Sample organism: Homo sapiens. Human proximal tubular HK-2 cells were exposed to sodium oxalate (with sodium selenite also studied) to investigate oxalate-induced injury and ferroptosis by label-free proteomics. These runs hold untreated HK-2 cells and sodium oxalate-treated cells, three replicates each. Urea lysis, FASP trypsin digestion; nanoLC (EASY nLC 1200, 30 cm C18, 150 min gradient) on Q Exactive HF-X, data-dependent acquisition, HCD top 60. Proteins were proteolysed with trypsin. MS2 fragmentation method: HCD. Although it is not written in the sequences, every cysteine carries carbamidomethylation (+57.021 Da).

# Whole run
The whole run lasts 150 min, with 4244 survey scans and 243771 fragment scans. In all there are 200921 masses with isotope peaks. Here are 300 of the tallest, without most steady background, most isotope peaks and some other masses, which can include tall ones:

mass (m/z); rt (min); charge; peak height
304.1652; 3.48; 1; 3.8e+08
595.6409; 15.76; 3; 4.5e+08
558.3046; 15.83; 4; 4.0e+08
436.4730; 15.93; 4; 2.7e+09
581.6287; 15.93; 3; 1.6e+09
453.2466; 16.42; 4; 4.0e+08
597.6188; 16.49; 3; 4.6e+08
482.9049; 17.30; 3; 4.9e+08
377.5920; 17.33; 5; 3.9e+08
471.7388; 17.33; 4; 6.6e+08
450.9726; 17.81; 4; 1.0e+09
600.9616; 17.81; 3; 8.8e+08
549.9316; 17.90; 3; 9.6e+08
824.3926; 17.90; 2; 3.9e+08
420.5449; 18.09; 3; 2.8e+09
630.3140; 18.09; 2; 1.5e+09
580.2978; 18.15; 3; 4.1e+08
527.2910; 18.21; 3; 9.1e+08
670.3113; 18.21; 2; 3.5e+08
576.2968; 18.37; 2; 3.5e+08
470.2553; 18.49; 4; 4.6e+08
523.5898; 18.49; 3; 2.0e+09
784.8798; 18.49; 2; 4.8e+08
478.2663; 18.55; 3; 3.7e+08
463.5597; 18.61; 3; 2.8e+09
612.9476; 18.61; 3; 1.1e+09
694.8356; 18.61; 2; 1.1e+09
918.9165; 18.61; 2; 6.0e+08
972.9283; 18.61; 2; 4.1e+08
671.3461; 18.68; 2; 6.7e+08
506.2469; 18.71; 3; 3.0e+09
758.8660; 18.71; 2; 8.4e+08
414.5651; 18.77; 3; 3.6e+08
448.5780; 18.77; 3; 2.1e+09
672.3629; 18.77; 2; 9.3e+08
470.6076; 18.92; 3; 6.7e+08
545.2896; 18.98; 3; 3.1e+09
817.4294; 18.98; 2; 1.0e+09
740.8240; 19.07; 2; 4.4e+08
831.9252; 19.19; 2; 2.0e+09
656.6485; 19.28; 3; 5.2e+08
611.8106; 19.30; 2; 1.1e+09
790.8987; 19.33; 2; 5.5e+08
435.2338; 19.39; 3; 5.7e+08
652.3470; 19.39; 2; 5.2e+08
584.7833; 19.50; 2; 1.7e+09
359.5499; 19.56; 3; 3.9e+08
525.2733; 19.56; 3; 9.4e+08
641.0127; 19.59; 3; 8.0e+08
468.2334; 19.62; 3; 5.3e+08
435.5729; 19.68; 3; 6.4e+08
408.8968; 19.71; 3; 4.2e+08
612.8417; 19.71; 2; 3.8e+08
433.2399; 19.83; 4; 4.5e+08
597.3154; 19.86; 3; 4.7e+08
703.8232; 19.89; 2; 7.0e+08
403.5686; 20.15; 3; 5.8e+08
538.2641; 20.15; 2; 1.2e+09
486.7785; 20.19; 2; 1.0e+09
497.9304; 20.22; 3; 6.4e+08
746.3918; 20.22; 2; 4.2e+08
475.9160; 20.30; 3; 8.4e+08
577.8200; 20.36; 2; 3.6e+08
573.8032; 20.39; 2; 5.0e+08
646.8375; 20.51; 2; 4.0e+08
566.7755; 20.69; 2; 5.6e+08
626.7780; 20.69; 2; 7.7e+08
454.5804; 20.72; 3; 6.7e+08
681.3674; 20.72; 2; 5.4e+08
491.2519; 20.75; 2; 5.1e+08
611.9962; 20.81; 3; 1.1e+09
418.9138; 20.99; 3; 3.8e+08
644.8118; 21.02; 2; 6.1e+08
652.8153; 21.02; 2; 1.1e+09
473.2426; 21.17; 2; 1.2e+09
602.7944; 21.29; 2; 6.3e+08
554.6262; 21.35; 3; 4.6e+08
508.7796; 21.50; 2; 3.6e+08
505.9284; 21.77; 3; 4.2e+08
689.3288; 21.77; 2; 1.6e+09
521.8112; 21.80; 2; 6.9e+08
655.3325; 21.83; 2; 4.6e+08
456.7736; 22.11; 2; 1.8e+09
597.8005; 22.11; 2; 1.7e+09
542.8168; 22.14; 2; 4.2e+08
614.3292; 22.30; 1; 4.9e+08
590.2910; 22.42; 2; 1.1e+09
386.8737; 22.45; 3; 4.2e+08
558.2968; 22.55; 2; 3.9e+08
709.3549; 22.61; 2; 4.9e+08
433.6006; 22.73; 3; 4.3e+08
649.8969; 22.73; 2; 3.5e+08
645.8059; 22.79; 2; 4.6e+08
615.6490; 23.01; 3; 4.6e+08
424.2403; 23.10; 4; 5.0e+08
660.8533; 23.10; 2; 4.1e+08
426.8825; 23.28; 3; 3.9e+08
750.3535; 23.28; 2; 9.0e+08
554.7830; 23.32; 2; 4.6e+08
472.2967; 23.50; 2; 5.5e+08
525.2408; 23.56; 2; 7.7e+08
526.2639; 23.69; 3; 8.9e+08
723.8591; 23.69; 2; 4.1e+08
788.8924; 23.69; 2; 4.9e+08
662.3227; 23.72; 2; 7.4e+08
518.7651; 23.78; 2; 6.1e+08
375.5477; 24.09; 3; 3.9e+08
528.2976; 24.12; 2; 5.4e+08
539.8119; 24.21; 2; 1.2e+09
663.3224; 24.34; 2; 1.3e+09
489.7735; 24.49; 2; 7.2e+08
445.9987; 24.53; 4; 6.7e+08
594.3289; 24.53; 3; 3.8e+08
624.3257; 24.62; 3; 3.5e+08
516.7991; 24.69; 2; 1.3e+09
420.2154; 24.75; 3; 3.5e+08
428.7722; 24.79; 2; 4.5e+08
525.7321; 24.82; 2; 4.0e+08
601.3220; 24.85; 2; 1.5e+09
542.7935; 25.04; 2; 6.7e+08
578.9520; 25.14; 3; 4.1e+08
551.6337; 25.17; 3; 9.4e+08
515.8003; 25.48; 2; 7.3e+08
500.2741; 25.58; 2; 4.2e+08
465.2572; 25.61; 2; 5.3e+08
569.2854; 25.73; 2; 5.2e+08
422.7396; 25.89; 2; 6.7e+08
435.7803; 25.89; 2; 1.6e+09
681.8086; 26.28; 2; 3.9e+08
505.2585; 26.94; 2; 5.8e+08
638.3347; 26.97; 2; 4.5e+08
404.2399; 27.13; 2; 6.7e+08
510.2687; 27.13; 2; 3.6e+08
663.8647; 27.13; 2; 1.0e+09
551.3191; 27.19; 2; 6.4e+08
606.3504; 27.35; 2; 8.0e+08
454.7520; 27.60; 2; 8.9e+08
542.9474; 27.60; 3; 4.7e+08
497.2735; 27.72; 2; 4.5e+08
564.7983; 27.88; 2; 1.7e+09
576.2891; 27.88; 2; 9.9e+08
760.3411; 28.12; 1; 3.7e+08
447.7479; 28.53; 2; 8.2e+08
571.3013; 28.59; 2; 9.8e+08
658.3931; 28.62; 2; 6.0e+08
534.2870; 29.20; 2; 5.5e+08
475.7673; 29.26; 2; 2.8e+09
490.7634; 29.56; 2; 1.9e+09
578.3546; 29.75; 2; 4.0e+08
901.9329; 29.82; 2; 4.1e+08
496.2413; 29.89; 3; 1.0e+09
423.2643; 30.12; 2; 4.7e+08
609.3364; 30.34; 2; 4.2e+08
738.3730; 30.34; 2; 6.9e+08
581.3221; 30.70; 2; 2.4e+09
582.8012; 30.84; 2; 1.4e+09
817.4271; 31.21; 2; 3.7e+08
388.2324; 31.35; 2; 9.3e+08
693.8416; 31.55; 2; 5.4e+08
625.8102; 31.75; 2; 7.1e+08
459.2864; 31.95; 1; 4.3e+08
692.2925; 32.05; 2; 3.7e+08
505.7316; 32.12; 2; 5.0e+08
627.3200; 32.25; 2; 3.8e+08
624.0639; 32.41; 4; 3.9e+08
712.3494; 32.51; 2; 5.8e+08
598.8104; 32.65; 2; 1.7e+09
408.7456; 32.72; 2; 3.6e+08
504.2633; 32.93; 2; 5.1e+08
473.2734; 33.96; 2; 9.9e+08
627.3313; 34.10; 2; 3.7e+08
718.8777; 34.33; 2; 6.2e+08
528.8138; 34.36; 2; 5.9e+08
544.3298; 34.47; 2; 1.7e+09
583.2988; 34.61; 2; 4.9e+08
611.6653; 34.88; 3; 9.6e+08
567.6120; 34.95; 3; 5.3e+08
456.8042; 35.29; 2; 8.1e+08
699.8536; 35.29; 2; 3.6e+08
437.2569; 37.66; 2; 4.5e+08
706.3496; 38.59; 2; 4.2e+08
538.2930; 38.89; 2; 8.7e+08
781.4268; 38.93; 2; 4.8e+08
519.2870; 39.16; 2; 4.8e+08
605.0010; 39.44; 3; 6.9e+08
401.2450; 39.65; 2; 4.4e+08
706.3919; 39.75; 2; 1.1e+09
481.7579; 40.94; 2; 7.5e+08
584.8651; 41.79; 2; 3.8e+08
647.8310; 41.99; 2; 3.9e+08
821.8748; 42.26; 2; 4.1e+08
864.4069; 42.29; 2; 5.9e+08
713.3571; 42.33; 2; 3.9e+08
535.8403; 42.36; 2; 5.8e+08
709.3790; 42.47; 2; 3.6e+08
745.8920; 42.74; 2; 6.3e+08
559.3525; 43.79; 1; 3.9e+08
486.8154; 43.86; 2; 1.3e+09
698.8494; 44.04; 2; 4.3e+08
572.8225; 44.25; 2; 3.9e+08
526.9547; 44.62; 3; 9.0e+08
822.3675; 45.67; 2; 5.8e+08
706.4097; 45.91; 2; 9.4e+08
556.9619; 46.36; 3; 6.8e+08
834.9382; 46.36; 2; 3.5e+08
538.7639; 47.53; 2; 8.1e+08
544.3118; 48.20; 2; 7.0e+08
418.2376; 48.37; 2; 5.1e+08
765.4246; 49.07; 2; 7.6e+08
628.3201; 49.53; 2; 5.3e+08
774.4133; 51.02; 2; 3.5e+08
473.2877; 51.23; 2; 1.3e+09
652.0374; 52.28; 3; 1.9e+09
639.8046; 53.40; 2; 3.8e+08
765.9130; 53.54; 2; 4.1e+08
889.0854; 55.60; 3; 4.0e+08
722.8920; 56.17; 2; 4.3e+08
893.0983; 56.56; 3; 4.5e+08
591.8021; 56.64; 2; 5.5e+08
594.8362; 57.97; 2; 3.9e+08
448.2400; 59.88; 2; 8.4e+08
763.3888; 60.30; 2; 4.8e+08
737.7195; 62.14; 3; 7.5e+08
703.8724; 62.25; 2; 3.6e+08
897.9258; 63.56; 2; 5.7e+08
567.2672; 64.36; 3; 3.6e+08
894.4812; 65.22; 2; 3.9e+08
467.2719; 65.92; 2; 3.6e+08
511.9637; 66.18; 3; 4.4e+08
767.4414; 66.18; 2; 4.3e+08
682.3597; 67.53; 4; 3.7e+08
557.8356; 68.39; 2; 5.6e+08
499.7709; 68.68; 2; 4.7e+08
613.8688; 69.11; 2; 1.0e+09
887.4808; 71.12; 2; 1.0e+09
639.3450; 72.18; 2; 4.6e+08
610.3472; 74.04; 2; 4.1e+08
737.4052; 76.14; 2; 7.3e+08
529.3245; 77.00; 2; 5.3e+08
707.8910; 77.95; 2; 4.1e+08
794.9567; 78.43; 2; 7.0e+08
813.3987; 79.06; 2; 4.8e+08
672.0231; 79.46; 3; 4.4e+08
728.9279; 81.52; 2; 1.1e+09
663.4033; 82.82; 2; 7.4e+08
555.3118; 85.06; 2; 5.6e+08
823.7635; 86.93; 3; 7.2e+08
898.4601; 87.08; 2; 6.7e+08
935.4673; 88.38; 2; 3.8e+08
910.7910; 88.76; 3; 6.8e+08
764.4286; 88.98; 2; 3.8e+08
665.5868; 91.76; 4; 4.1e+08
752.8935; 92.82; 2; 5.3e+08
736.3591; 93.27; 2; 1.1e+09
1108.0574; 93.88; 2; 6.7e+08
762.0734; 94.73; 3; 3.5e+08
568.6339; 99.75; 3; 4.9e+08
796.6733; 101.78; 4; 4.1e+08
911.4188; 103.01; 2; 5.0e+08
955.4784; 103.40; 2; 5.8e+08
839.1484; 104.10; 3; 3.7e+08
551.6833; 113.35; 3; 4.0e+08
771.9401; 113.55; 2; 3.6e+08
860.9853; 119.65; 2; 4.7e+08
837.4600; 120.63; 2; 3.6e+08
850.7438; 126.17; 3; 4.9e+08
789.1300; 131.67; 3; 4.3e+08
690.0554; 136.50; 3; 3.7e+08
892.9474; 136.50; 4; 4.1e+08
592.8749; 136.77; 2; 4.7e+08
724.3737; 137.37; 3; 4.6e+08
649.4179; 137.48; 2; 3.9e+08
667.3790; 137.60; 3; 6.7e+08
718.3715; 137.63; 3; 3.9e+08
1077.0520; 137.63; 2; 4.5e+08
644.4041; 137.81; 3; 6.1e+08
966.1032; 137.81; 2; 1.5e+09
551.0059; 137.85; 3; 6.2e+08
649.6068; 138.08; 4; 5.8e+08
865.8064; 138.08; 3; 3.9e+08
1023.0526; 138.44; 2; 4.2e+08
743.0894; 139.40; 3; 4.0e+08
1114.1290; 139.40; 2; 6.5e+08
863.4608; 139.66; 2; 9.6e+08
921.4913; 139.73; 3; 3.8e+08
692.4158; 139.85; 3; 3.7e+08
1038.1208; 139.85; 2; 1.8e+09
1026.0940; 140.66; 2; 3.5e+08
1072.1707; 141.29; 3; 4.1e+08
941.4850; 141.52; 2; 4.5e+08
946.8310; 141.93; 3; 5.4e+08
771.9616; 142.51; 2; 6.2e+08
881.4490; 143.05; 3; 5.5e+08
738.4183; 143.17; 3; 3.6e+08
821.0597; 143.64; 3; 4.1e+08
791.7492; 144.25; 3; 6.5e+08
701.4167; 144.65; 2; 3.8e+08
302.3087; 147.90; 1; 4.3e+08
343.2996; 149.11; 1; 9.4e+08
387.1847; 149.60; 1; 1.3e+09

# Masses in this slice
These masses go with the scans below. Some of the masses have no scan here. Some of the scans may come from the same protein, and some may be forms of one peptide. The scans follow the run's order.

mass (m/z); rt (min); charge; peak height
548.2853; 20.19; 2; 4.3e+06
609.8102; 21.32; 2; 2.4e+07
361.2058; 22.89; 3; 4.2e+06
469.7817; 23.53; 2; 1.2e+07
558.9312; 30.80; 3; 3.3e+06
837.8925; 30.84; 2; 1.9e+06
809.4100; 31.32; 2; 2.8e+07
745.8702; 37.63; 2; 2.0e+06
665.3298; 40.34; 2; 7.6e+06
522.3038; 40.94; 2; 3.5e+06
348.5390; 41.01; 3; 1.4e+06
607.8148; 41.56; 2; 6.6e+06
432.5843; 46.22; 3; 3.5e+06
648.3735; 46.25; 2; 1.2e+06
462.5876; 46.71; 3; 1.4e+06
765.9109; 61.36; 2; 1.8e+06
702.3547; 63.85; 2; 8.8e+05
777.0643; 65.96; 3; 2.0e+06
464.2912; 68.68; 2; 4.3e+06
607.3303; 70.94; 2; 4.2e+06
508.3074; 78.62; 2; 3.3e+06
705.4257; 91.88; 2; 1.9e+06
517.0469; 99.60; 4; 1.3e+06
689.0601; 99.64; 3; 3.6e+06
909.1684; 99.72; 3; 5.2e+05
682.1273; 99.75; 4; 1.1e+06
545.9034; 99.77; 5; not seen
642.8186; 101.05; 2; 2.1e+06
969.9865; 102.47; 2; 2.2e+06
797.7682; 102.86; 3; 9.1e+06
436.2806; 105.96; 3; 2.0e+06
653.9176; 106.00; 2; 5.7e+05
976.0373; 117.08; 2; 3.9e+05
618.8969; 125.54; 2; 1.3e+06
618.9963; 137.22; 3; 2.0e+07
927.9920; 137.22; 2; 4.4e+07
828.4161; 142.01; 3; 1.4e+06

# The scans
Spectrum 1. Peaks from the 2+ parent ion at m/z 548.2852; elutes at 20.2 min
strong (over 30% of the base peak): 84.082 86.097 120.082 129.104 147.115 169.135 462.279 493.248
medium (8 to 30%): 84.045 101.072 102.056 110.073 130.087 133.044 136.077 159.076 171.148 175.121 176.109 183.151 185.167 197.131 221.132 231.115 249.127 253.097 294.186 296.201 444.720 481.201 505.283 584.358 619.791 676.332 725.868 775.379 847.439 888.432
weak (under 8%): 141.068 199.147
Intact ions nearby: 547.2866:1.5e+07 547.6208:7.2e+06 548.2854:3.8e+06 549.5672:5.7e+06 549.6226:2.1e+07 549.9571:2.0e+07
Identified fragments: 147.115 = y1 | 294.186 = y2 | 462.279 = y4 | 847.439 = y7 | 249.127 = b2 | 129.104 = y1-H2O | 130.087 = y1-NH3 | 231.115 = b2-H2O | 221.132 = a2 | 84.045 = Imm-E-H2O | 84.082 = Imm-K-NH3 | 101.072 = Imm-Q | 102.056 = Imm-E | 120.082 = Imm-F
Putative IDs:
1. FTEQQPAFK [almost certain, 98%]
Protein: Volume-regulated anion channel subunit LRRC8E (LRRC8E, Q6NSJ5)

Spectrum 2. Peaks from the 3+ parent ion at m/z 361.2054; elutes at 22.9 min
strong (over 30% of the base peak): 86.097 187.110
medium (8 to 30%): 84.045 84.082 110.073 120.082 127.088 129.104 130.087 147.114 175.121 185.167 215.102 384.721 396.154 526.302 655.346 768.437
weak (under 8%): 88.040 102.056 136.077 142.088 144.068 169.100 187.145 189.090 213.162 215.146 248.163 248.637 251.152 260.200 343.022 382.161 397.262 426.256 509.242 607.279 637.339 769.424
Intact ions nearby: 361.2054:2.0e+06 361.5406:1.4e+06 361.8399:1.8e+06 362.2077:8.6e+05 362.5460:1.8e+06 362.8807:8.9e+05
Identified fragments: 147.114 = y1 | 260.200 = y2 | 397.262 = y3 | 526.302 = y4 | 655.346 = y5 | 768.437 = y6 | 384.721 = y6++ | 215.102 = b2 | 129.104 = y1-H2O | 130.087 = y1-NH3 | 637.339 = y5-H2O | 88.040 = a1 | 187.110 = a2 | 185.167 = internal-VL-CO | 213.162 = internal-VL | 251.152 = internal-HL | 396.154 = internal-EEH | 509.242 = internal-LEEH | 84.045 = Imm-E-H2O | 84.082 = Imm-K-NH3 | 86.097 = Imm-L/I | 102.056 = Imm-E | 110.073 = Imm-H
Putative IDs:
1. DVVLEEHLK [almost certain, 99%]
Protein: HEAT repeat-containing protein 1 (HEATR1, Q9H583)

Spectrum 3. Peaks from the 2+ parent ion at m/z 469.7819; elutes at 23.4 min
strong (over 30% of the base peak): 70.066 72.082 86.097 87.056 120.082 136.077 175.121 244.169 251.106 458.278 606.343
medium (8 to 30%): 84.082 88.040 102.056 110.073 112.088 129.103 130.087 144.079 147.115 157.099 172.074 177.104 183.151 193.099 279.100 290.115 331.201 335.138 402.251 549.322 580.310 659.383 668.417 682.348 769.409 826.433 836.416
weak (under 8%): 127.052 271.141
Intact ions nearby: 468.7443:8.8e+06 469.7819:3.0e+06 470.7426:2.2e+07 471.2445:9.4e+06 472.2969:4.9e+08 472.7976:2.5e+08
Identified fragments: 175.121 = y1 | 458.278 = y4 | 668.417 = y6 | 157.099 = b2 | 271.141 = b3 | 129.103 = a2 | 70.066 = Imm-P | 72.082 = Imm-V | 86.097 = Imm-L/I | 87.056 = Imm-N | 112.088 = Imm-R-NH3
Putative IDs:
1. VGNPLPSVR [about even, 45%]
2. something else [about even, 55%]
Protein: HEAT repeat-containing protein 1 (HEATR1, Q9H583), if the peptide is right

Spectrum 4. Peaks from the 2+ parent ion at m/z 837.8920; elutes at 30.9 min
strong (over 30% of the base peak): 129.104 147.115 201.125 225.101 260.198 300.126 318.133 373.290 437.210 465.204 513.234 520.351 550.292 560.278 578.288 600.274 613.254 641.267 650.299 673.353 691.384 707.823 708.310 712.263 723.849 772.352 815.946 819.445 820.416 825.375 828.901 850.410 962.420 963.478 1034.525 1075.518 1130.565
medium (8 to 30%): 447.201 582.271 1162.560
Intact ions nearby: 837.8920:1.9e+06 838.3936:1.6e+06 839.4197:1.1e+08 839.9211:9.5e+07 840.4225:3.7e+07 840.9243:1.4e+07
Identified fragments: 513.234 = y4 | 600.274 = y5 | 850.410 = y7 | 963.478 = y8 | 1034.525 = y9 | 712.263 = b6 | 825.375 = b7 | 962.420 = b8 | 1075.518 = b9 | 1162.560 = b10 | 650.299 = b11++ | 707.823 = b12++ | 772.352 = b13++ | 201.125 = a2
Putative IDs:
1. DLCDHALHISHDEL [almost certain, 99%]
Protein: Protein canopy homolog 2 (CNPY2, Q9Y2B0)

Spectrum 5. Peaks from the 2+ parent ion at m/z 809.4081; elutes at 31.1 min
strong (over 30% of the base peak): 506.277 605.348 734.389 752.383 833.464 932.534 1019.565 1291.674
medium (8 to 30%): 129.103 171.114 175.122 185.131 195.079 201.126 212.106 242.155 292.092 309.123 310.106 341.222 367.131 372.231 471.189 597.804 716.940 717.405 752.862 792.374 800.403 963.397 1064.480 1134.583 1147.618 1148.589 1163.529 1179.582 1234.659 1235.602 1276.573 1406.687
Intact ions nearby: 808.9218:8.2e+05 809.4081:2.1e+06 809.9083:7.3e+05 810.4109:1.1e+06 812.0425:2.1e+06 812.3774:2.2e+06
Identified fragments: 175.122 = y1 | 506.277 = y4 | 605.348 = y5 | 734.389 = y6 | 833.464 = y7 | 932.534 = y8 | 1019.565 = y9 | 1147.618 = y10 | 1234.659 = y11 | 1291.674 = y12 | 1406.687 = y13 | 752.383 = y14++ | 212.106 = b2 | 471.189 = b5 | 195.079 = b2-NH3 | 309.123 = b3-H2O | 310.106 = b3-NH3 | 367.131 = b4-NH3 | 800.403 = precursor-H2O++
Putative IDs:
1. NPDGSQSVVEVPYAR [almost certain, 99%]
Protein: Protein canopy homolog 2 (CNPY2, Q9Y2B0)

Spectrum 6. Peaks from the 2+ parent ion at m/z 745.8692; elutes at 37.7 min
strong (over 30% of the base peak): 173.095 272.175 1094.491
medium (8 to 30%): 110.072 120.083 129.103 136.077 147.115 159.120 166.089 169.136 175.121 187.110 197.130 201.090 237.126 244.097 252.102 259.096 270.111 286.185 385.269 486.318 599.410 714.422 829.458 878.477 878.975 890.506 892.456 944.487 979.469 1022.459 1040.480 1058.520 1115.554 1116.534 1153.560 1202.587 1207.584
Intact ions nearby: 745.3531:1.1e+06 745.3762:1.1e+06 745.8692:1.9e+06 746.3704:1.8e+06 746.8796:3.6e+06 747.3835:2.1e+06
Identified fragments: 166.089 = y1 | 237.126 = y2 | 259.096 = b2 | 1040.480 = b9 | 1153.560 = b10 | 1022.459 = b9-H2O | 110.072 = Imm-H | 120.083 = Imm-F
Putative IDs:
1. EELTSHQSQLTAF [highly likely, 85%]
2. something else [less likely, 15%]
Protein: HEAT repeat-containing protein 1 (HEATR1, Q9H583)

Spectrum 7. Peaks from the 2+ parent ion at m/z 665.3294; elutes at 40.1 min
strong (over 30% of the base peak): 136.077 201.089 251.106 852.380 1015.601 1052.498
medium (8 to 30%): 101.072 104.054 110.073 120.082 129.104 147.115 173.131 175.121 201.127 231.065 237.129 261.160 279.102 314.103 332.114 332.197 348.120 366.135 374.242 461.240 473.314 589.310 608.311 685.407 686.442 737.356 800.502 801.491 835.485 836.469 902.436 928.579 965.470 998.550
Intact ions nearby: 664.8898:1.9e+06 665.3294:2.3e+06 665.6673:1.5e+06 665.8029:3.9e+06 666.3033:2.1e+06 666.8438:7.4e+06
Identified fragments: 147.115 = y1 | 261.160 = y2 | 374.242 = y3 | 473.314 = y4 | 835.485 = y7 | 998.550 = y8 | 231.065 = b2 | 332.114 = b3 | 129.104 = y1-H2O | 314.103 = b3-H2O | 101.072 = Imm-Q | 120.082 = Imm-F | 136.077 = Imm-Y
Putative IDs:
1. DDTYSFQVINK [almost certain, 99%]
Protein: HEAT repeat-containing protein 1 (HEATR1, Q9H583)

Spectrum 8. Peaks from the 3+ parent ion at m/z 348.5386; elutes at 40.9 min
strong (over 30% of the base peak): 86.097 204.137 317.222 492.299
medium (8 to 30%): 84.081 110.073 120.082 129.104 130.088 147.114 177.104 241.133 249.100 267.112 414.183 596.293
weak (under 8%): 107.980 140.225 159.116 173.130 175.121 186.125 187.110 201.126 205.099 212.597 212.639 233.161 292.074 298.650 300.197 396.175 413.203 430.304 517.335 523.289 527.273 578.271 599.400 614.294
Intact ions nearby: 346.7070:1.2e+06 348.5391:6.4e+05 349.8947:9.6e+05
Identified fragments: 147.114 = y1 | 204.137 = y2 | 317.222 = y3 | 159.116 = y3++ | 430.304 = y4 | 517.335 = y5 | 267.112 = b2 | 414.183 = b3 | 527.273 = b4 | 614.294 = b5 | 129.104 = y1-H2O | 130.088 = y1-NH3 | 186.125 = y2-H2O | 187.110 = y2-NH3 | 300.197 = y3-NH3 | 249.100 = b2-H2O | 396.175 = b3-H2O | 596.293 = b5-H2O | 298.650 = b5-H2O++ | 173.130 = internal-IS-CO | 201.126 = internal-IS | 84.081 = Imm-K-NH3 | 86.097 = Imm-L/I | 110.073 = Imm-H | 120.082 = Imm-F
Putative IDs:
1. EHFISILGK [almost certain, 99%]
Protein: Volume-regulated anion channel subunit LRRC8E (LRRC8E, Q6NSJ5) (or a close relative)

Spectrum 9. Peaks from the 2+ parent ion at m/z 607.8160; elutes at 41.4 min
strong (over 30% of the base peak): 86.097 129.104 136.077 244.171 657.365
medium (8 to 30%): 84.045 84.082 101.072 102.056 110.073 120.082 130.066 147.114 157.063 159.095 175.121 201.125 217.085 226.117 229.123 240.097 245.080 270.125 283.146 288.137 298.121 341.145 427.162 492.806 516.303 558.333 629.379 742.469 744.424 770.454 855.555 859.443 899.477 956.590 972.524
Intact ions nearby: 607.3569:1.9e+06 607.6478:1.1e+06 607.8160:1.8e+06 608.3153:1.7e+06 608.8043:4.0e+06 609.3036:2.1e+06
Identified fragments: 147.114 = y1 | 657.365 = y6 | 770.454 = y7 | 899.477 = y8 | 129.104 = y1-H2O | 298.121 = b2-H2O | 427.162 = b3-H2O | 102.056 = a1 | 288.137 = a2 | 84.045 = Imm-E-H2O | 84.082 = Imm-K-NH3 | 86.097 = Imm-L/I | 101.072 = Imm-Q
Putative IDs:
1. EWEIAQVDPK [highly likely, 85%]
2. something else [less likely, 15%]
Protein: Protein canopy homolog 2 (CNPY2, Q9Y2B0)

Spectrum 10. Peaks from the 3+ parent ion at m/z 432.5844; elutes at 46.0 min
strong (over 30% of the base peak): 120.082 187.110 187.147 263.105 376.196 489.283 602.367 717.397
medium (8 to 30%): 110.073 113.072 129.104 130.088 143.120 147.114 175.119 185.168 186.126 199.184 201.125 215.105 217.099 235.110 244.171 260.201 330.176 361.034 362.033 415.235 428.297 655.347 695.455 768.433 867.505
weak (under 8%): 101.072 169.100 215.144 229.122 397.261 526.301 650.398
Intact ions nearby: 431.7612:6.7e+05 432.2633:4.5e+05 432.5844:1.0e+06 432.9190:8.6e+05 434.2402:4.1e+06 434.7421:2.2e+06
Relative to scan 2, this peptide measures about 214.14 Da heavier. Shared peaks include that scan's y1, y2, y3, y4, y5 and y6.
Identified fragments: 147.114 = y1 | 260.201 = y2 | 397.261 = y3 | 526.301 = y4 | 655.347 = y5 | 768.433 = y6 | 867.505 = y7 | 215.144 = b2 | 129.104 = y1-H2O | 130.088 = y1-NH3 | 187.147 = a2 | 110.073 = Imm-H
Putative IDs:
1. TLDVVLEEHLK [almost certain, 99%]
Protein: HEAT repeat-containing protein 1 (HEATR1, Q9H583)

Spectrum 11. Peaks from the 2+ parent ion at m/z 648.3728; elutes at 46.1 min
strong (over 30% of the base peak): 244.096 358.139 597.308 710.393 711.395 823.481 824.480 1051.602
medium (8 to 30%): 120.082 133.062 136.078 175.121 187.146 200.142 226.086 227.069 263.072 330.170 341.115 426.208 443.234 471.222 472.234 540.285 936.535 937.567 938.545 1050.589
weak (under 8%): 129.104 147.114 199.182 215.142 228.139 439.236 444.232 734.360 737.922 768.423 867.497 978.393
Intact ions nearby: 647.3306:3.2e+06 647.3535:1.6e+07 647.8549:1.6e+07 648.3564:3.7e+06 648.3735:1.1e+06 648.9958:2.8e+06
The same neutral mass as scan 10, at another charge and at about the same time. The peaks in common include that scan's b2, y1, y6 and y7.
Identified fragments: 147.114 = y1 | 768.423 = y6 | 867.497 = y7 | 215.142 = b2 | 330.170 = b3 | 129.104 = y1-H2O | 187.146 = a2
Putative IDs:
1. TLDVVLEEHLK [highly likely, 90%]
Protein: HEAT repeat-containing protein 1 (HEATR1, Q9H583)

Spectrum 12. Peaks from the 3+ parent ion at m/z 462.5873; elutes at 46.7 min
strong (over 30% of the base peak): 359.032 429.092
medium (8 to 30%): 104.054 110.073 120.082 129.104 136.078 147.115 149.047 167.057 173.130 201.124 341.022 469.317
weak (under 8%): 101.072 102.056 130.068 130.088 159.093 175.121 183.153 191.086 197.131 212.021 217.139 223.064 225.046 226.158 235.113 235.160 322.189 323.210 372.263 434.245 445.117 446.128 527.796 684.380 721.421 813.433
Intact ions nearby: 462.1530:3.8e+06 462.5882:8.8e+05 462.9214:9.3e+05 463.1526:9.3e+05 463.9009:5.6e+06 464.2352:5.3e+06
Identified fragments: 147.115 = y1 | 434.245 = y4 | 684.380 = y6 | 813.433 = y7 | 527.796 = y9++ | 129.104 = y1-H2O | 130.088 = y1-NH3 | 191.086 = a2 | 101.072 = Imm-Q | 102.056 = Imm-E | 104.054 = Imm-M | 110.073 = Imm-H
Putative IDs:
1. MSILQEHIGVMK [more likely than not, 80%]
2. something else [less likely, 20%]
Protein: HEAT repeat-containing protein 1 (HEATR1, Q9H583), if the peptide is right

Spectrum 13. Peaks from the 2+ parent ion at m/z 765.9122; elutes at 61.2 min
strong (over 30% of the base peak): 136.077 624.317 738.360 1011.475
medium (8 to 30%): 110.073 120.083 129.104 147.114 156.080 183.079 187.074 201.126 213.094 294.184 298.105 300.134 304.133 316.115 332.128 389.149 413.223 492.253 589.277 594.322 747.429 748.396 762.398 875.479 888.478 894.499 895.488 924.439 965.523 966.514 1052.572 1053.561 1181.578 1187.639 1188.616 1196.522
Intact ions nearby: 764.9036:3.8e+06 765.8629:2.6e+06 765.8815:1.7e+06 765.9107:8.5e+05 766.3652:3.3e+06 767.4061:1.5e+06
Identified fragments: 762.398 = y7 | 875.479 = y8 | 1187.639 = y11 | 594.322 = y11++
Putative IDs:
1. ETLPSQLGLCSGLR [about even, 50%]
2. something else [about even, 50%]
Protein: Volume-regulated anion channel subunit LRRC8E (LRRC8E, Q6NSJ5), if the peptide is right

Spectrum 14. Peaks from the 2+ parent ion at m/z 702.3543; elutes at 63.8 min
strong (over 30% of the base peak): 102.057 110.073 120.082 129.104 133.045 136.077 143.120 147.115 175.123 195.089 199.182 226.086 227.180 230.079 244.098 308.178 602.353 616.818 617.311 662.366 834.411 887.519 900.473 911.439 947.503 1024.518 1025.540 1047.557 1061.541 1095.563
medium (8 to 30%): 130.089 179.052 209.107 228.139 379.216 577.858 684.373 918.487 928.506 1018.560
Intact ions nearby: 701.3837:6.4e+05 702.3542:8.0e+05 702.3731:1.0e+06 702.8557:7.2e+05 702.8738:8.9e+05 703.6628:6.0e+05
Identified fragments: 147.115 = y1 | 662.366 = y6 | 834.411 = y8 | 947.503 = y9 | 1061.541 = y10 | 230.079 = b2 | 129.104 = y1-H2O | 130.089 = y1-NH3
Putative IDs:
1. DNINLGDPSSMLK [almost certain, 99%]
Protein: HEAT repeat-containing protein 1 (HEATR1, Q9H583)

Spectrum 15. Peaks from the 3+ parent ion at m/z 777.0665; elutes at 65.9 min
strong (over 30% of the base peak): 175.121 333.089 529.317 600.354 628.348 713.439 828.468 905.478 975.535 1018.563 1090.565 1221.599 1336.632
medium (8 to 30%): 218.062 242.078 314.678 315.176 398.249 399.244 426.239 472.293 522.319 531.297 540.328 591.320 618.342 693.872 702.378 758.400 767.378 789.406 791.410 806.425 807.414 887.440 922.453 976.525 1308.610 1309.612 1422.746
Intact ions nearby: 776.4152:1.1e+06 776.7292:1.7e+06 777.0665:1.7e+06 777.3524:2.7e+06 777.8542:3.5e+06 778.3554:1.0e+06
Identified fragments: 175.121 = y1 | 531.297 = y5 | 628.348 = y6 | 314.678 = y6++ | 791.410 = y7 | 922.453 = y8 | 591.320 = b5 | 806.425 = b7 | 905.478 = b8 | 1018.563 = b9
Putative IDs:
1. KDLYANTVLSGGSTMYPGIADR [highly likely, 90%]
Protein: Beta-actin-like protein 2 (ACTBL2, Q562R1)

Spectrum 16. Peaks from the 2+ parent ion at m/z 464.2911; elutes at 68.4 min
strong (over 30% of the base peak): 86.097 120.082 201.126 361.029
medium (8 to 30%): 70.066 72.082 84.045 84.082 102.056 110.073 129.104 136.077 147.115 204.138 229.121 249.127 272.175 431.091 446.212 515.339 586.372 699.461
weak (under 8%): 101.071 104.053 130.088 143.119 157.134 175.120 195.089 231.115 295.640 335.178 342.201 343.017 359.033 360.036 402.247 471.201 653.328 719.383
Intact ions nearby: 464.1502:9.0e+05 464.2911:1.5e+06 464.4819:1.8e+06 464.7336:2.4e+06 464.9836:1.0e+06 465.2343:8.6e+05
Identified fragments: 175.120 = y1 | 402.247 = y3 | 515.339 = y4 | 586.372 = y5 | 699.461 = y6 | 229.121 = b2 | 342.201 = b3 | 201.126 = a2 | 72.082 = Imm-V | 84.045 = Imm-Q-NH3 | 86.097 = Imm-L/I | 101.071 = Imm-Q
Putative IDs:
1. DLLAIVQR [almost certain, 98%]
Protein: HEAT repeat-containing protein 1 (HEATR1, Q9H583)

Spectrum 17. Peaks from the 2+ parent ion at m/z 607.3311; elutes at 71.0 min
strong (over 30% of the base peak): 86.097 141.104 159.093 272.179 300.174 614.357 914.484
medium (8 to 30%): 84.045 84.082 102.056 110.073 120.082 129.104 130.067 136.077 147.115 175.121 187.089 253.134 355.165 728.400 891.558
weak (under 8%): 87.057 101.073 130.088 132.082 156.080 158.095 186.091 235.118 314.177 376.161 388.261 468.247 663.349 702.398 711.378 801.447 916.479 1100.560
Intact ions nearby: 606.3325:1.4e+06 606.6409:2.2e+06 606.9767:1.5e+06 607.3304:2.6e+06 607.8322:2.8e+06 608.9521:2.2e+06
Identified fragments: 147.115 = y1 | 388.261 = y3 | 614.357 = y5 | 728.400 = y6 | 914.484 = y7 | 1100.560 = y8 | 300.174 = b2 | 129.104 = y1-H2O | 130.088 = y1-NH3 | 711.378 = y6-NH3 | 468.247 = b3-H2O | 272.179 = a2 | 355.165 = internal-PEQ | 84.045 = Imm-E-H2O | 84.082 = Imm-K-NH3 | 86.097 = Imm-L/I | 87.057 = Imm-N | 101.073 = Imm-Q | 102.056 = Imm-E | 159.093 = Imm-W
Putative IDs:
1. IWWNPEQLK [almost certain, 99%]
Protein: HEAT repeat-containing protein 1 (HEATR1, Q9H583)

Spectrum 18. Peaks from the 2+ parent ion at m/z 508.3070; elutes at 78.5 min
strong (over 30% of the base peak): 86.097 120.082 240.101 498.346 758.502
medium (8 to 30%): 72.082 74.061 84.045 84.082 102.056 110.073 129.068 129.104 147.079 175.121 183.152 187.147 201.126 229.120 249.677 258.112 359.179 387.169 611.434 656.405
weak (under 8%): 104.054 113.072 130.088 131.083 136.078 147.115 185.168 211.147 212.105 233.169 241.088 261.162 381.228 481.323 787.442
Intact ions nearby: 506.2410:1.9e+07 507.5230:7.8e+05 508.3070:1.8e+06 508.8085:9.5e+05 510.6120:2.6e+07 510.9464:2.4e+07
Identified fragments: 175.121 = y1 | 498.346 = y4 | 249.677 = y4++ | 611.434 = y5 | 758.502 = y6 | 258.112 = b2 | 481.323 = y4-NH3 | 240.101 = b2-H2O | 241.088 = b2-NH3 | 387.169 = b3-H2O | 102.056 = a1 | 183.152 = internal-LP-CO | 211.147 = internal-LP | 233.169 = internal-FL-CO | 261.162 = internal-FL | 84.045 = Imm-E-H2O | 86.097 = Imm-L/I | 120.082 = Imm-F
Putative IDs:
1. EQFLPLIR [almost certain, 98%]
Protein: HEAT repeat-containing protein 1 (HEATR1, Q9H583)

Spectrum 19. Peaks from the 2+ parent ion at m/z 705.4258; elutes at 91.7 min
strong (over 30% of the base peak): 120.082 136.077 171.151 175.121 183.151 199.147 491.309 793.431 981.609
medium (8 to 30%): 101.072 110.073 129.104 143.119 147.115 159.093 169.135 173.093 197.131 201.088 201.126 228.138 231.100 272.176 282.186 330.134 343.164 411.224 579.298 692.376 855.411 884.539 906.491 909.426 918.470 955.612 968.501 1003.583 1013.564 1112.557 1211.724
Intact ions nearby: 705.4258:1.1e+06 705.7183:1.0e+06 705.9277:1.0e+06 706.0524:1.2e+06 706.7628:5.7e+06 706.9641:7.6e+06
Identified fragments: 147.115 = y1 | 981.609 = y9 | 491.309 = y9++ | 1211.724 = y11 | 199.147 = b2 | 129.104 = y1-H2O | 282.186 = b3-H2O | 411.224 = b4-H2O | 171.151 = a2
Putative IDs:
1. VVTEPPVVTLLDK [highly likely, 90%]
Protein: Volume-regulated anion channel subunit LRRC8E (LRRC8E, Q6NSJ5)

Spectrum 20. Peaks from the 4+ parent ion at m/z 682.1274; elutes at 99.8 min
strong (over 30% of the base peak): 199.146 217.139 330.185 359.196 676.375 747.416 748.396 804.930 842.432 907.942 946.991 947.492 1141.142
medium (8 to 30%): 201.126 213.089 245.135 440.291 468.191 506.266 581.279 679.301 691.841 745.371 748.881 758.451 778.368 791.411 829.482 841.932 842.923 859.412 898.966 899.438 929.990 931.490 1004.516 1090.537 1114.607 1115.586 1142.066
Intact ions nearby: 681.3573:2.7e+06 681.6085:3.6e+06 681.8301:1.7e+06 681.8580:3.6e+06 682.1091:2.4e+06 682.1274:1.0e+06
Identified fragments: 359.196 = y3 | 506.266 = y4 | 676.375 = y6 | 747.416 = y7 | 201.126 = b2 | 691.841 = b12++ | 804.930 = b14++ | 931.490 = b17-H2O++
Putative IDs:
1. LSEMPQTHHHALLLLGTVAGIFPDK [highly likely, 90%]
Protein: HEAT repeat-containing protein 1 (HEATR1, Q9H583)

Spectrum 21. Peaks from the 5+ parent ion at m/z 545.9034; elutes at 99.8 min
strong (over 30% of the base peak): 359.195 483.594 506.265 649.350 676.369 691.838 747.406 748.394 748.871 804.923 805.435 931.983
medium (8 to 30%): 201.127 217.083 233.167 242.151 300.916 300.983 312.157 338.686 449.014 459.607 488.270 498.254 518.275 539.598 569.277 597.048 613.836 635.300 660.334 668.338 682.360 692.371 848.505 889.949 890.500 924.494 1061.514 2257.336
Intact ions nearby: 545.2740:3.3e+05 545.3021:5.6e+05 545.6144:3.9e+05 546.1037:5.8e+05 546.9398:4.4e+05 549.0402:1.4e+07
Same neutral mass as scan 20, in a different charge state and at about the same time. Shared peaks include that scan's b2, b12++, b14++, y3, y4, y6 and y7.
Identified fragments: 359.195 = y3 | 506.265 = y4 | 676.369 = y6 | 338.686 = y6++ | 747.406 = y7 | 201.127 = b2 | 635.300 = b11++ | 691.838 = b12++ | 804.923 = b14++ | 312.157 = b3-H2O | 931.983 = b17-NH3++ | 242.151 = internal-AGI
Putative IDs:
1. LSEMPQTHHHALLLLGTVAGIFPDK [highly likely, 90%]
Protein: HEAT repeat-containing protein 1 (HEATR1, Q9H583)

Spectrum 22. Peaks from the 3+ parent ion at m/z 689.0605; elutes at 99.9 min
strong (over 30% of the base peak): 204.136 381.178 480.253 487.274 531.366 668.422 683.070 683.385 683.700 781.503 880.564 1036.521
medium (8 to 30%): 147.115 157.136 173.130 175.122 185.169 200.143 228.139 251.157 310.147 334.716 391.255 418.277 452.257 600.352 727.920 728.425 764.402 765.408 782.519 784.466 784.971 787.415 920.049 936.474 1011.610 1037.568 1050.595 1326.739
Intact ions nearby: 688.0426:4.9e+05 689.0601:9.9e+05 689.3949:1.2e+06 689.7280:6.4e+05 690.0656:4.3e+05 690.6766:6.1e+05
Identified fragments: 147.115 = y1 | 204.136 = y2 | 418.277 = y4 | 531.366 = y5 | 668.422 = y6 | 334.716 = y6++ | 781.503 = y7 | 391.255 = y7++ | 880.564 = y8 | 1011.610 = y9 | 1326.739 = y12 | 727.920 = y13++ | 784.466 = y14++ | 920.049 = y17++ | 310.147 = b3-H2O | 381.178 = b4-H2O | 480.253 = b5-H2O | 1036.521 = b10-H2O | 683.385 = precursor-NH3+++ | 728.425 = y13++ isotope | 784.971 = y14++ isotope
Putative IDs:
1. EPTAVLKDEAMVLHLTLGK [highly likely, 90%]
Protein: HEAT repeat-containing protein 1 (HEATR1, Q9H583)

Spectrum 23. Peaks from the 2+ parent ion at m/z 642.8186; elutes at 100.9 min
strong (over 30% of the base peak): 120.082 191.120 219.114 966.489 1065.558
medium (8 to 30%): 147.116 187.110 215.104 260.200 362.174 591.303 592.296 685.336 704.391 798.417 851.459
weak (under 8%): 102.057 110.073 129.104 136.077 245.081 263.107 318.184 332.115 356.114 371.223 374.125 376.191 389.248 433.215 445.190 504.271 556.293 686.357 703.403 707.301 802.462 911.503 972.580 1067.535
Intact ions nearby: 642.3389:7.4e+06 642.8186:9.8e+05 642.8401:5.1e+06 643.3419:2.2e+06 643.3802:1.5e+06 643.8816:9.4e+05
Identified fragments: 556.293 = y4 | 685.336 = y5 | 798.417 = y6 | 911.503 = y7 | 245.081 = b2 | 374.125 = b3 | 356.114 = b3-H2O | 102.057 = a1 | 120.082 = Imm-F
Putative IDs:
1. EDELIEFFSR [more likely than not, 80%]
2. something else [less likely, 20%]
Protein: Protein canopy homolog 2 (CNPY2, Q9Y2B0), if the peptide is right

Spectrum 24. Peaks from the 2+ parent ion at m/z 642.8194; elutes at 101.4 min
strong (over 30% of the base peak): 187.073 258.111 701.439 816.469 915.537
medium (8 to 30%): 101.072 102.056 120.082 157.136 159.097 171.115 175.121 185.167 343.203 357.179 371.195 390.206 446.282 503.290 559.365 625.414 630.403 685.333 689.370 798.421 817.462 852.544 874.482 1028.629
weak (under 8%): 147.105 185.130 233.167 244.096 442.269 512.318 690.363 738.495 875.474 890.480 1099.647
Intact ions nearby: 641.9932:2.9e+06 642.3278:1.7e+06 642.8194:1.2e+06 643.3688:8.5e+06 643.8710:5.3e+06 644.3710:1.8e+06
Identified fragments: 175.121 = y1 | 685.333 = y5 | 798.421 = y6 | 102.056 = a1 | 120.082 = Imm-F
Putative IDs:
1. EDELIEFFSR [about even, 50%]
2. something else [about even, 50%]
Protein: Protein canopy homolog 2 (CNPY2, Q9Y2B0), if the peptide is right

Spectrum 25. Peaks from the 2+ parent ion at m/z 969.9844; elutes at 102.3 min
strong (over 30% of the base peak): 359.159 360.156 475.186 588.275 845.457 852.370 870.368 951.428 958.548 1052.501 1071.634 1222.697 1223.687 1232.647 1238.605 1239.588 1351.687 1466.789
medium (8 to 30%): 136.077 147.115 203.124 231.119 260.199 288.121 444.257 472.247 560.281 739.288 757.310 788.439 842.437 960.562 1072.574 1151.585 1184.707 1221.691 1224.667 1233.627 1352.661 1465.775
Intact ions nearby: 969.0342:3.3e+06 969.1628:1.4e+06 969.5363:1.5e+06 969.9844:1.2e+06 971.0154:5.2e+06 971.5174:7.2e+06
Identified fragments: 147.115 = y1 | 260.199 = y2 | 1052.501 = y9 | 1151.585 = y10 | 1238.605 = y11 | 1351.687 = y12 | 231.119 = b2 | 360.156 = b3 | 475.186 = b4 | 588.275 = b5 | 203.124 = a2 | 560.281 = a5
Putative IDs:
1. MVEDLISVGEEESFNLK [almost certain, 99%]
Protein: HEAT repeat-containing protein 1 (HEATR1, Q9H583)

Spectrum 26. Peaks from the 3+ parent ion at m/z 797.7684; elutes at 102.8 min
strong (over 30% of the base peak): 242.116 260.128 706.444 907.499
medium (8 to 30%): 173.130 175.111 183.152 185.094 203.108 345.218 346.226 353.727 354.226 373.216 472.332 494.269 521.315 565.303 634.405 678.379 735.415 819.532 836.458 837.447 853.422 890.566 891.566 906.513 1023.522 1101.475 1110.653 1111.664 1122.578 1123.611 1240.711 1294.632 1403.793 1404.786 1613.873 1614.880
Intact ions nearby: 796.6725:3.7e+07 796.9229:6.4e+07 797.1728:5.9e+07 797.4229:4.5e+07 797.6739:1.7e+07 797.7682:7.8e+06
Identified fragments: 472.332 = y4 | 706.444 = y6 | 353.727 = y6++ | 819.532 = y7 | 890.566 = y8 | 1110.653 = y10 | 345.218 = y6-NH3++ | 891.566 = y8 isotope | 1111.664 = y10 isotope
Putative IDs:
1. GDGVTHIVPIYEGYALPHAILR [about even, 60%]
2. something else [about even, 40%]
Protein: Beta-actin-like protein 2 (ACTBL2, Q562R1), if the peptide is right

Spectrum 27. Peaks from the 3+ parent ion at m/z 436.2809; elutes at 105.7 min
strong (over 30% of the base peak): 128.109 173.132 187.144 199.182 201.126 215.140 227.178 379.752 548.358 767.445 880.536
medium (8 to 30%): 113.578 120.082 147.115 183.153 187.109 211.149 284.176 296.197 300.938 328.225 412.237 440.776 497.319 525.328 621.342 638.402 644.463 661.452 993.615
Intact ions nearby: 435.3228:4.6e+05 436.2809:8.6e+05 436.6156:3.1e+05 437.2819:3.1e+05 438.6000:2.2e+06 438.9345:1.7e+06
Identified fragments: 147.115 = y1 | 284.176 = y2 | 412.237 = y3 | 525.328 = y4 | 638.402 = y5 | 767.445 = y6 | 880.536 = y7 | 440.776 = y7++ | 993.615 = y8 | 497.319 = y8++ | 201.126 = b2 | 296.197 = b3-H2O | 173.132 = a2 | 328.225 = internal-TLI
Putative IDs:
1. VTLILELLQHK [almost certain, 99%]
Protein: HEAT repeat-containing protein 1 (HEATR1, Q9H583)

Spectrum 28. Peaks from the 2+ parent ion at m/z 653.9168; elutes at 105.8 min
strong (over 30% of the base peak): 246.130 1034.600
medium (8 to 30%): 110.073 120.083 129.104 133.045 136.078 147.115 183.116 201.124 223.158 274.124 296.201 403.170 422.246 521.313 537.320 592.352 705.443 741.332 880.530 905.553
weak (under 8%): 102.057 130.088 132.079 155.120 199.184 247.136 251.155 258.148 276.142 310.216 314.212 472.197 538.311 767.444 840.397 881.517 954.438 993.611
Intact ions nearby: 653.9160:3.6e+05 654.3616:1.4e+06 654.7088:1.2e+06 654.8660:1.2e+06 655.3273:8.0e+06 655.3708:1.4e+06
The same neutral mass as scan 27, at another charge and at about the same time. The peaks in common include scan 27's b2, y1, y6, y7 and y8.
Identified fragments: 147.115 = y1 | 767.444 = y6 | 880.530 = y7 | 993.611 = y8 | 201.124 = b2 | 314.212 = b3 | 129.104 = y1-H2O | 130.088 = y1-NH3 | 183.116 = b2-H2O | 296.201 = b3-H2O | 102.057 = Imm-E | 110.073 = Imm-H
Putative IDs:
1. VTLILELLQHK [almost certain, 99%]
Protein: HEAT repeat-containing protein 1 (HEATR1, Q9H583)
Probably co-isolated: CIESLIAVFQK, charge 2, m/z 654.36; its peaks: 274.124 = b2 | 521.313 = y4 | 592.352 = y5 | 905.553 = y8 | 1034.600 = y9

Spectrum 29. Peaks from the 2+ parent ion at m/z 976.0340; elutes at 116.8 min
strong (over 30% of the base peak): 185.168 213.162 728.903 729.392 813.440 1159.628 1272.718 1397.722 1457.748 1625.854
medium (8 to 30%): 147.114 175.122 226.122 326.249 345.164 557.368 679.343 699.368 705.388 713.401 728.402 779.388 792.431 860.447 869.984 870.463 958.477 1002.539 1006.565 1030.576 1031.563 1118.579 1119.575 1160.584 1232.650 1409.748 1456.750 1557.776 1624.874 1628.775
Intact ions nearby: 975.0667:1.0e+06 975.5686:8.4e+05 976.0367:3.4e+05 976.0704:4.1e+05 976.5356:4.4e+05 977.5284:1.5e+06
Identified fragments: 175.122 = y1 | 713.401 = y6 | 860.447 = y7 | 1030.576 = y9 | 1159.628 = y10 | 1272.718 = y11 | 1409.748 = y12 | 705.388 = y12++ | 679.343 = b6 | 792.431 = b7
Putative IDs:
1. GLEELHLEGLFPQELAR [highly likely, 90%]
Protein: Volume-regulated anion channel subunit LRRC8E (LRRC8E, Q6NSJ5)

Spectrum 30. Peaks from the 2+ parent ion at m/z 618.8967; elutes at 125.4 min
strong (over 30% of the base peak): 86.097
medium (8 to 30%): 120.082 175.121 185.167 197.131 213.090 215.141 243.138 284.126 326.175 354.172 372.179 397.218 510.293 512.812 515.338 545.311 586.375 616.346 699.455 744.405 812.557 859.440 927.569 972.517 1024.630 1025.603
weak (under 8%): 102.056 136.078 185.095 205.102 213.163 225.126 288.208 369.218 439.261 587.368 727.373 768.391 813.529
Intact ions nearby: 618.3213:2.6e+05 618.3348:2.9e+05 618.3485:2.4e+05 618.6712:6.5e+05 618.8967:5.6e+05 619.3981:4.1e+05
Against scan 16, this peptide measures about 309.21 Da heavier. Recurring here: scan 16's y1, y4, y5 and y6.
Identified fragments: 175.121 = y1 | 515.338 = y4 | 586.375 = y5 | 699.455 = y6 | 812.557 = y7 | 927.569 = y8 | 1024.630 = y9 | 512.812 = y9++ | 213.163 = b2 | 185.167 = a2 | 185.095 = internal-PD-CO | 197.131 = internal-VP | 213.090 = internal-PD | 326.175 = internal-PDL | 439.261 = internal-PDLL | 86.097 = Imm-L/I
Putative IDs:
1. LVPDLLAIVQR [almost certain, 99%]
Protein: HEAT repeat-containing protein 1 (HEATR1, Q9H583)

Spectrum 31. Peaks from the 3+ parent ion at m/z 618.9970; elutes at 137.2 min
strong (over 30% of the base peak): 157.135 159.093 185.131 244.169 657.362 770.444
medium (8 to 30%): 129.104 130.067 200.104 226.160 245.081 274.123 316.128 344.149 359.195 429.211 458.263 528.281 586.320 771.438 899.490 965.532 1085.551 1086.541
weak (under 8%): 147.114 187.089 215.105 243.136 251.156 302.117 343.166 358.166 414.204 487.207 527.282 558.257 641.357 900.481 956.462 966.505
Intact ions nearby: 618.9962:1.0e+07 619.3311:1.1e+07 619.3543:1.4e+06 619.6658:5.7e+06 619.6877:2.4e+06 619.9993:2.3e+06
Relative to scan 9, this peptide measures about 640.35 Da heavier. Recurring here: that scan's y1, y6, y7 and y8.
Identified fragments: 147.114 = y1 | 244.169 = y2 | 359.195 = y3 | 458.263 = y4 | 586.320 = y5 | 657.362 = y6 | 770.444 = y7 | 899.490 = y8 | 1085.551 = y9 | 185.131 = b2 | 641.357 = b6 | 956.462 = b8 | 129.104 = y1-H2O | 157.135 = a2 | 200.104 = internal-AQ | 215.105 = internal-VD | 243.136 = internal-EL | 245.081 = internal-DE | 343.166 = internal-QVD | 344.149 = internal-VDE | 358.166 = internal-DEL | 414.204 = internal-AQVD | 487.207 = internal-DELE | 558.257 = internal-ELEW | 159.093 = Imm-W
Putative IDs:
1. ALVDELEWEIAQVDPK [almost certain, 99%]
Protein: Protein canopy homolog 2 (CNPY2, Q9Y2B0)

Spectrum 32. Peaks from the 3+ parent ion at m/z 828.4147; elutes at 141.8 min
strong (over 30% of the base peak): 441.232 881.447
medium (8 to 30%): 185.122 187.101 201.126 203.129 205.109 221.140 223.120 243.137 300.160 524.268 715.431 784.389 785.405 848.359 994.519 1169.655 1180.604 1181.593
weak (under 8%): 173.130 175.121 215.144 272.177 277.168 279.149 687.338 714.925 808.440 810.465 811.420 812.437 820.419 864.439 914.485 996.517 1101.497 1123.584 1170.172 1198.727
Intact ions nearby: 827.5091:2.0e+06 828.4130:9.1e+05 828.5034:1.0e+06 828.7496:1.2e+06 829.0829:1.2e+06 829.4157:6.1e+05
Identified fragments: 175.121 = y1 | 524.268 = y4 | 687.338 = y5 | 784.389 = y6 | 881.447 = y7 | 441.232 = y7++ | 994.519 = y8 | 1123.584 = y9 | 1180.604 = y10 | 243.137 = b2 | 848.359 = b7 | 996.517 = y18-H2O++ | 1101.497 = b10-H2O | 215.144 = a2 | 300.160 = internal-IGE
Putative IDs:
1. IEACMWGIGTAIGELPPYFMAR [highly likely, 90%]
Protein: Vacuole membrane protein 1 (VMP1, Q96GC9)

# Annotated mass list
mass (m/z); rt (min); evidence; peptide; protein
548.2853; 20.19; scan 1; FTEQQPAFK; LRRC8E
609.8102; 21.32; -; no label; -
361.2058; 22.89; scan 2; DVVLEEHLK; HEATR1
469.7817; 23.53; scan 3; VGNPLPSVR (only a guess); HEATR1, if the peptide is right
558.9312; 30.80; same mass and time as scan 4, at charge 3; DLCDHALHISHDEL; CNPY2
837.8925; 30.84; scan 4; DLCDHALHISHDEL; CNPY2
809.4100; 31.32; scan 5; NPDGSQSVVEVPYAR; CNPY2
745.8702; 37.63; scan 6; EELTSHQSQLTAF; HEATR1
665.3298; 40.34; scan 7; DDTYSFQVINK; HEATR1
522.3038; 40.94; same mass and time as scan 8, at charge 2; EHFISILGK; LRRC8E (or a close relative)
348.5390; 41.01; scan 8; EHFISILGK; LRRC8E (or a close relative)
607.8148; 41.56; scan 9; EWEIAQVDPK; CNPY2
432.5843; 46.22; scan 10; TLDVVLEEHLK; HEATR1
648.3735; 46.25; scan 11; TLDVVLEEHLK; HEATR1
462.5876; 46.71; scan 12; MSILQEHIGVMK (uncertain); HEATR1, if the peptide is right
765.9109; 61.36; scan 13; ETLPSQLGLCSGLR (uncertain); LRRC8E, if the peptide is right
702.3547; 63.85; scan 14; DNINLGDPSSMLK; HEATR1
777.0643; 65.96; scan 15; KDLYANTVLSGGSTMYPGIADR; ACTBL2
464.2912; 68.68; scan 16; DLLAIVQR; HEATR1
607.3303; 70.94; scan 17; IWWNPEQLK; HEATR1
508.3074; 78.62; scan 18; EQFLPLIR; HEATR1
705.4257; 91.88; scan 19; VVTEPPVVTLLDK; LRRC8E
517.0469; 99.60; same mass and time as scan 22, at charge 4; EPTAVLKDEAMVLHLTLGK; HEATR1
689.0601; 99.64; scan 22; EPTAVLKDEAMVLHLTLGK; HEATR1
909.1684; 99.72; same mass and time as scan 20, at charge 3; LSEMPQTHHHALLLLGTVAGIFPDK; HEATR1
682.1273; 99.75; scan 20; LSEMPQTHHHALLLLGTVAGIFPDK; HEATR1
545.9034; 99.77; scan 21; LSEMPQTHHHALLLLGTVAGIFPDK; HEATR1
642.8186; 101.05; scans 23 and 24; EDELIEFFSR (uncertain); CNPY2, if the peptide is right
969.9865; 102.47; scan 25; MVEDLISVGEEESFNLK; HEATR1
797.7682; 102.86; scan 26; GDGVTHIVPIYEGYALPHAILR (uncertain); ACTBL2, if the peptide is right
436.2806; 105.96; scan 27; VTLILELLQHK; HEATR1
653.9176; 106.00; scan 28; VTLILELLQHK; HEATR1
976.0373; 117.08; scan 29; GLEELHLEGLFPQELAR; LRRC8E
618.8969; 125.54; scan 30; LVPDLLAIVQR; HEATR1
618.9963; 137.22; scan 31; ALVDELEWEIAQVDPK; CNPY2
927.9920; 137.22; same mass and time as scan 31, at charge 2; ALVDELEWEIAQVDPK; CNPY2
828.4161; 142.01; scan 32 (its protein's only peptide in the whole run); IEACMWGIGTAIGELPPYFMAR; VMP1 (rests on one peptide)

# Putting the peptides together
- Scans 1, 8, 19 and 29: 4 peptides of Volume-regulated anion channel subunit LRRC8E (LRRC8E, Q6NSJ5). These scans cover residues 10-18, 147-155, 213-225 and 508-524 of its 796 residues. 1 of the peptides could also come from a close relative. Scan 13 may belong here too.
- Scans 2, 6, 7, 10, 11, 14, 16, 17, 18, 20, 21, 22, 25, 27, 28 and 30: 13 peptides of HEAT repeat-containing protein 1 (HEATR1, Q9H583). These scans cover residues 423-430, 439-449, 670-699, 811-819, 1048-1066, 1207-1217, 1294-1318, 1338-1348, 1644-1654 and 1858-1870 of its 2144 residues. Scans 3 and 12 may belong here too.
- Scans 4, 5, 9 and 31: 4 peptides of Protein canopy homolog 2 (CNPY2, Q9Y2B0). These scans cover residues 33-48, 59-73 and 169-182 of its 182 residues. Scans 23 and 24 may belong here too.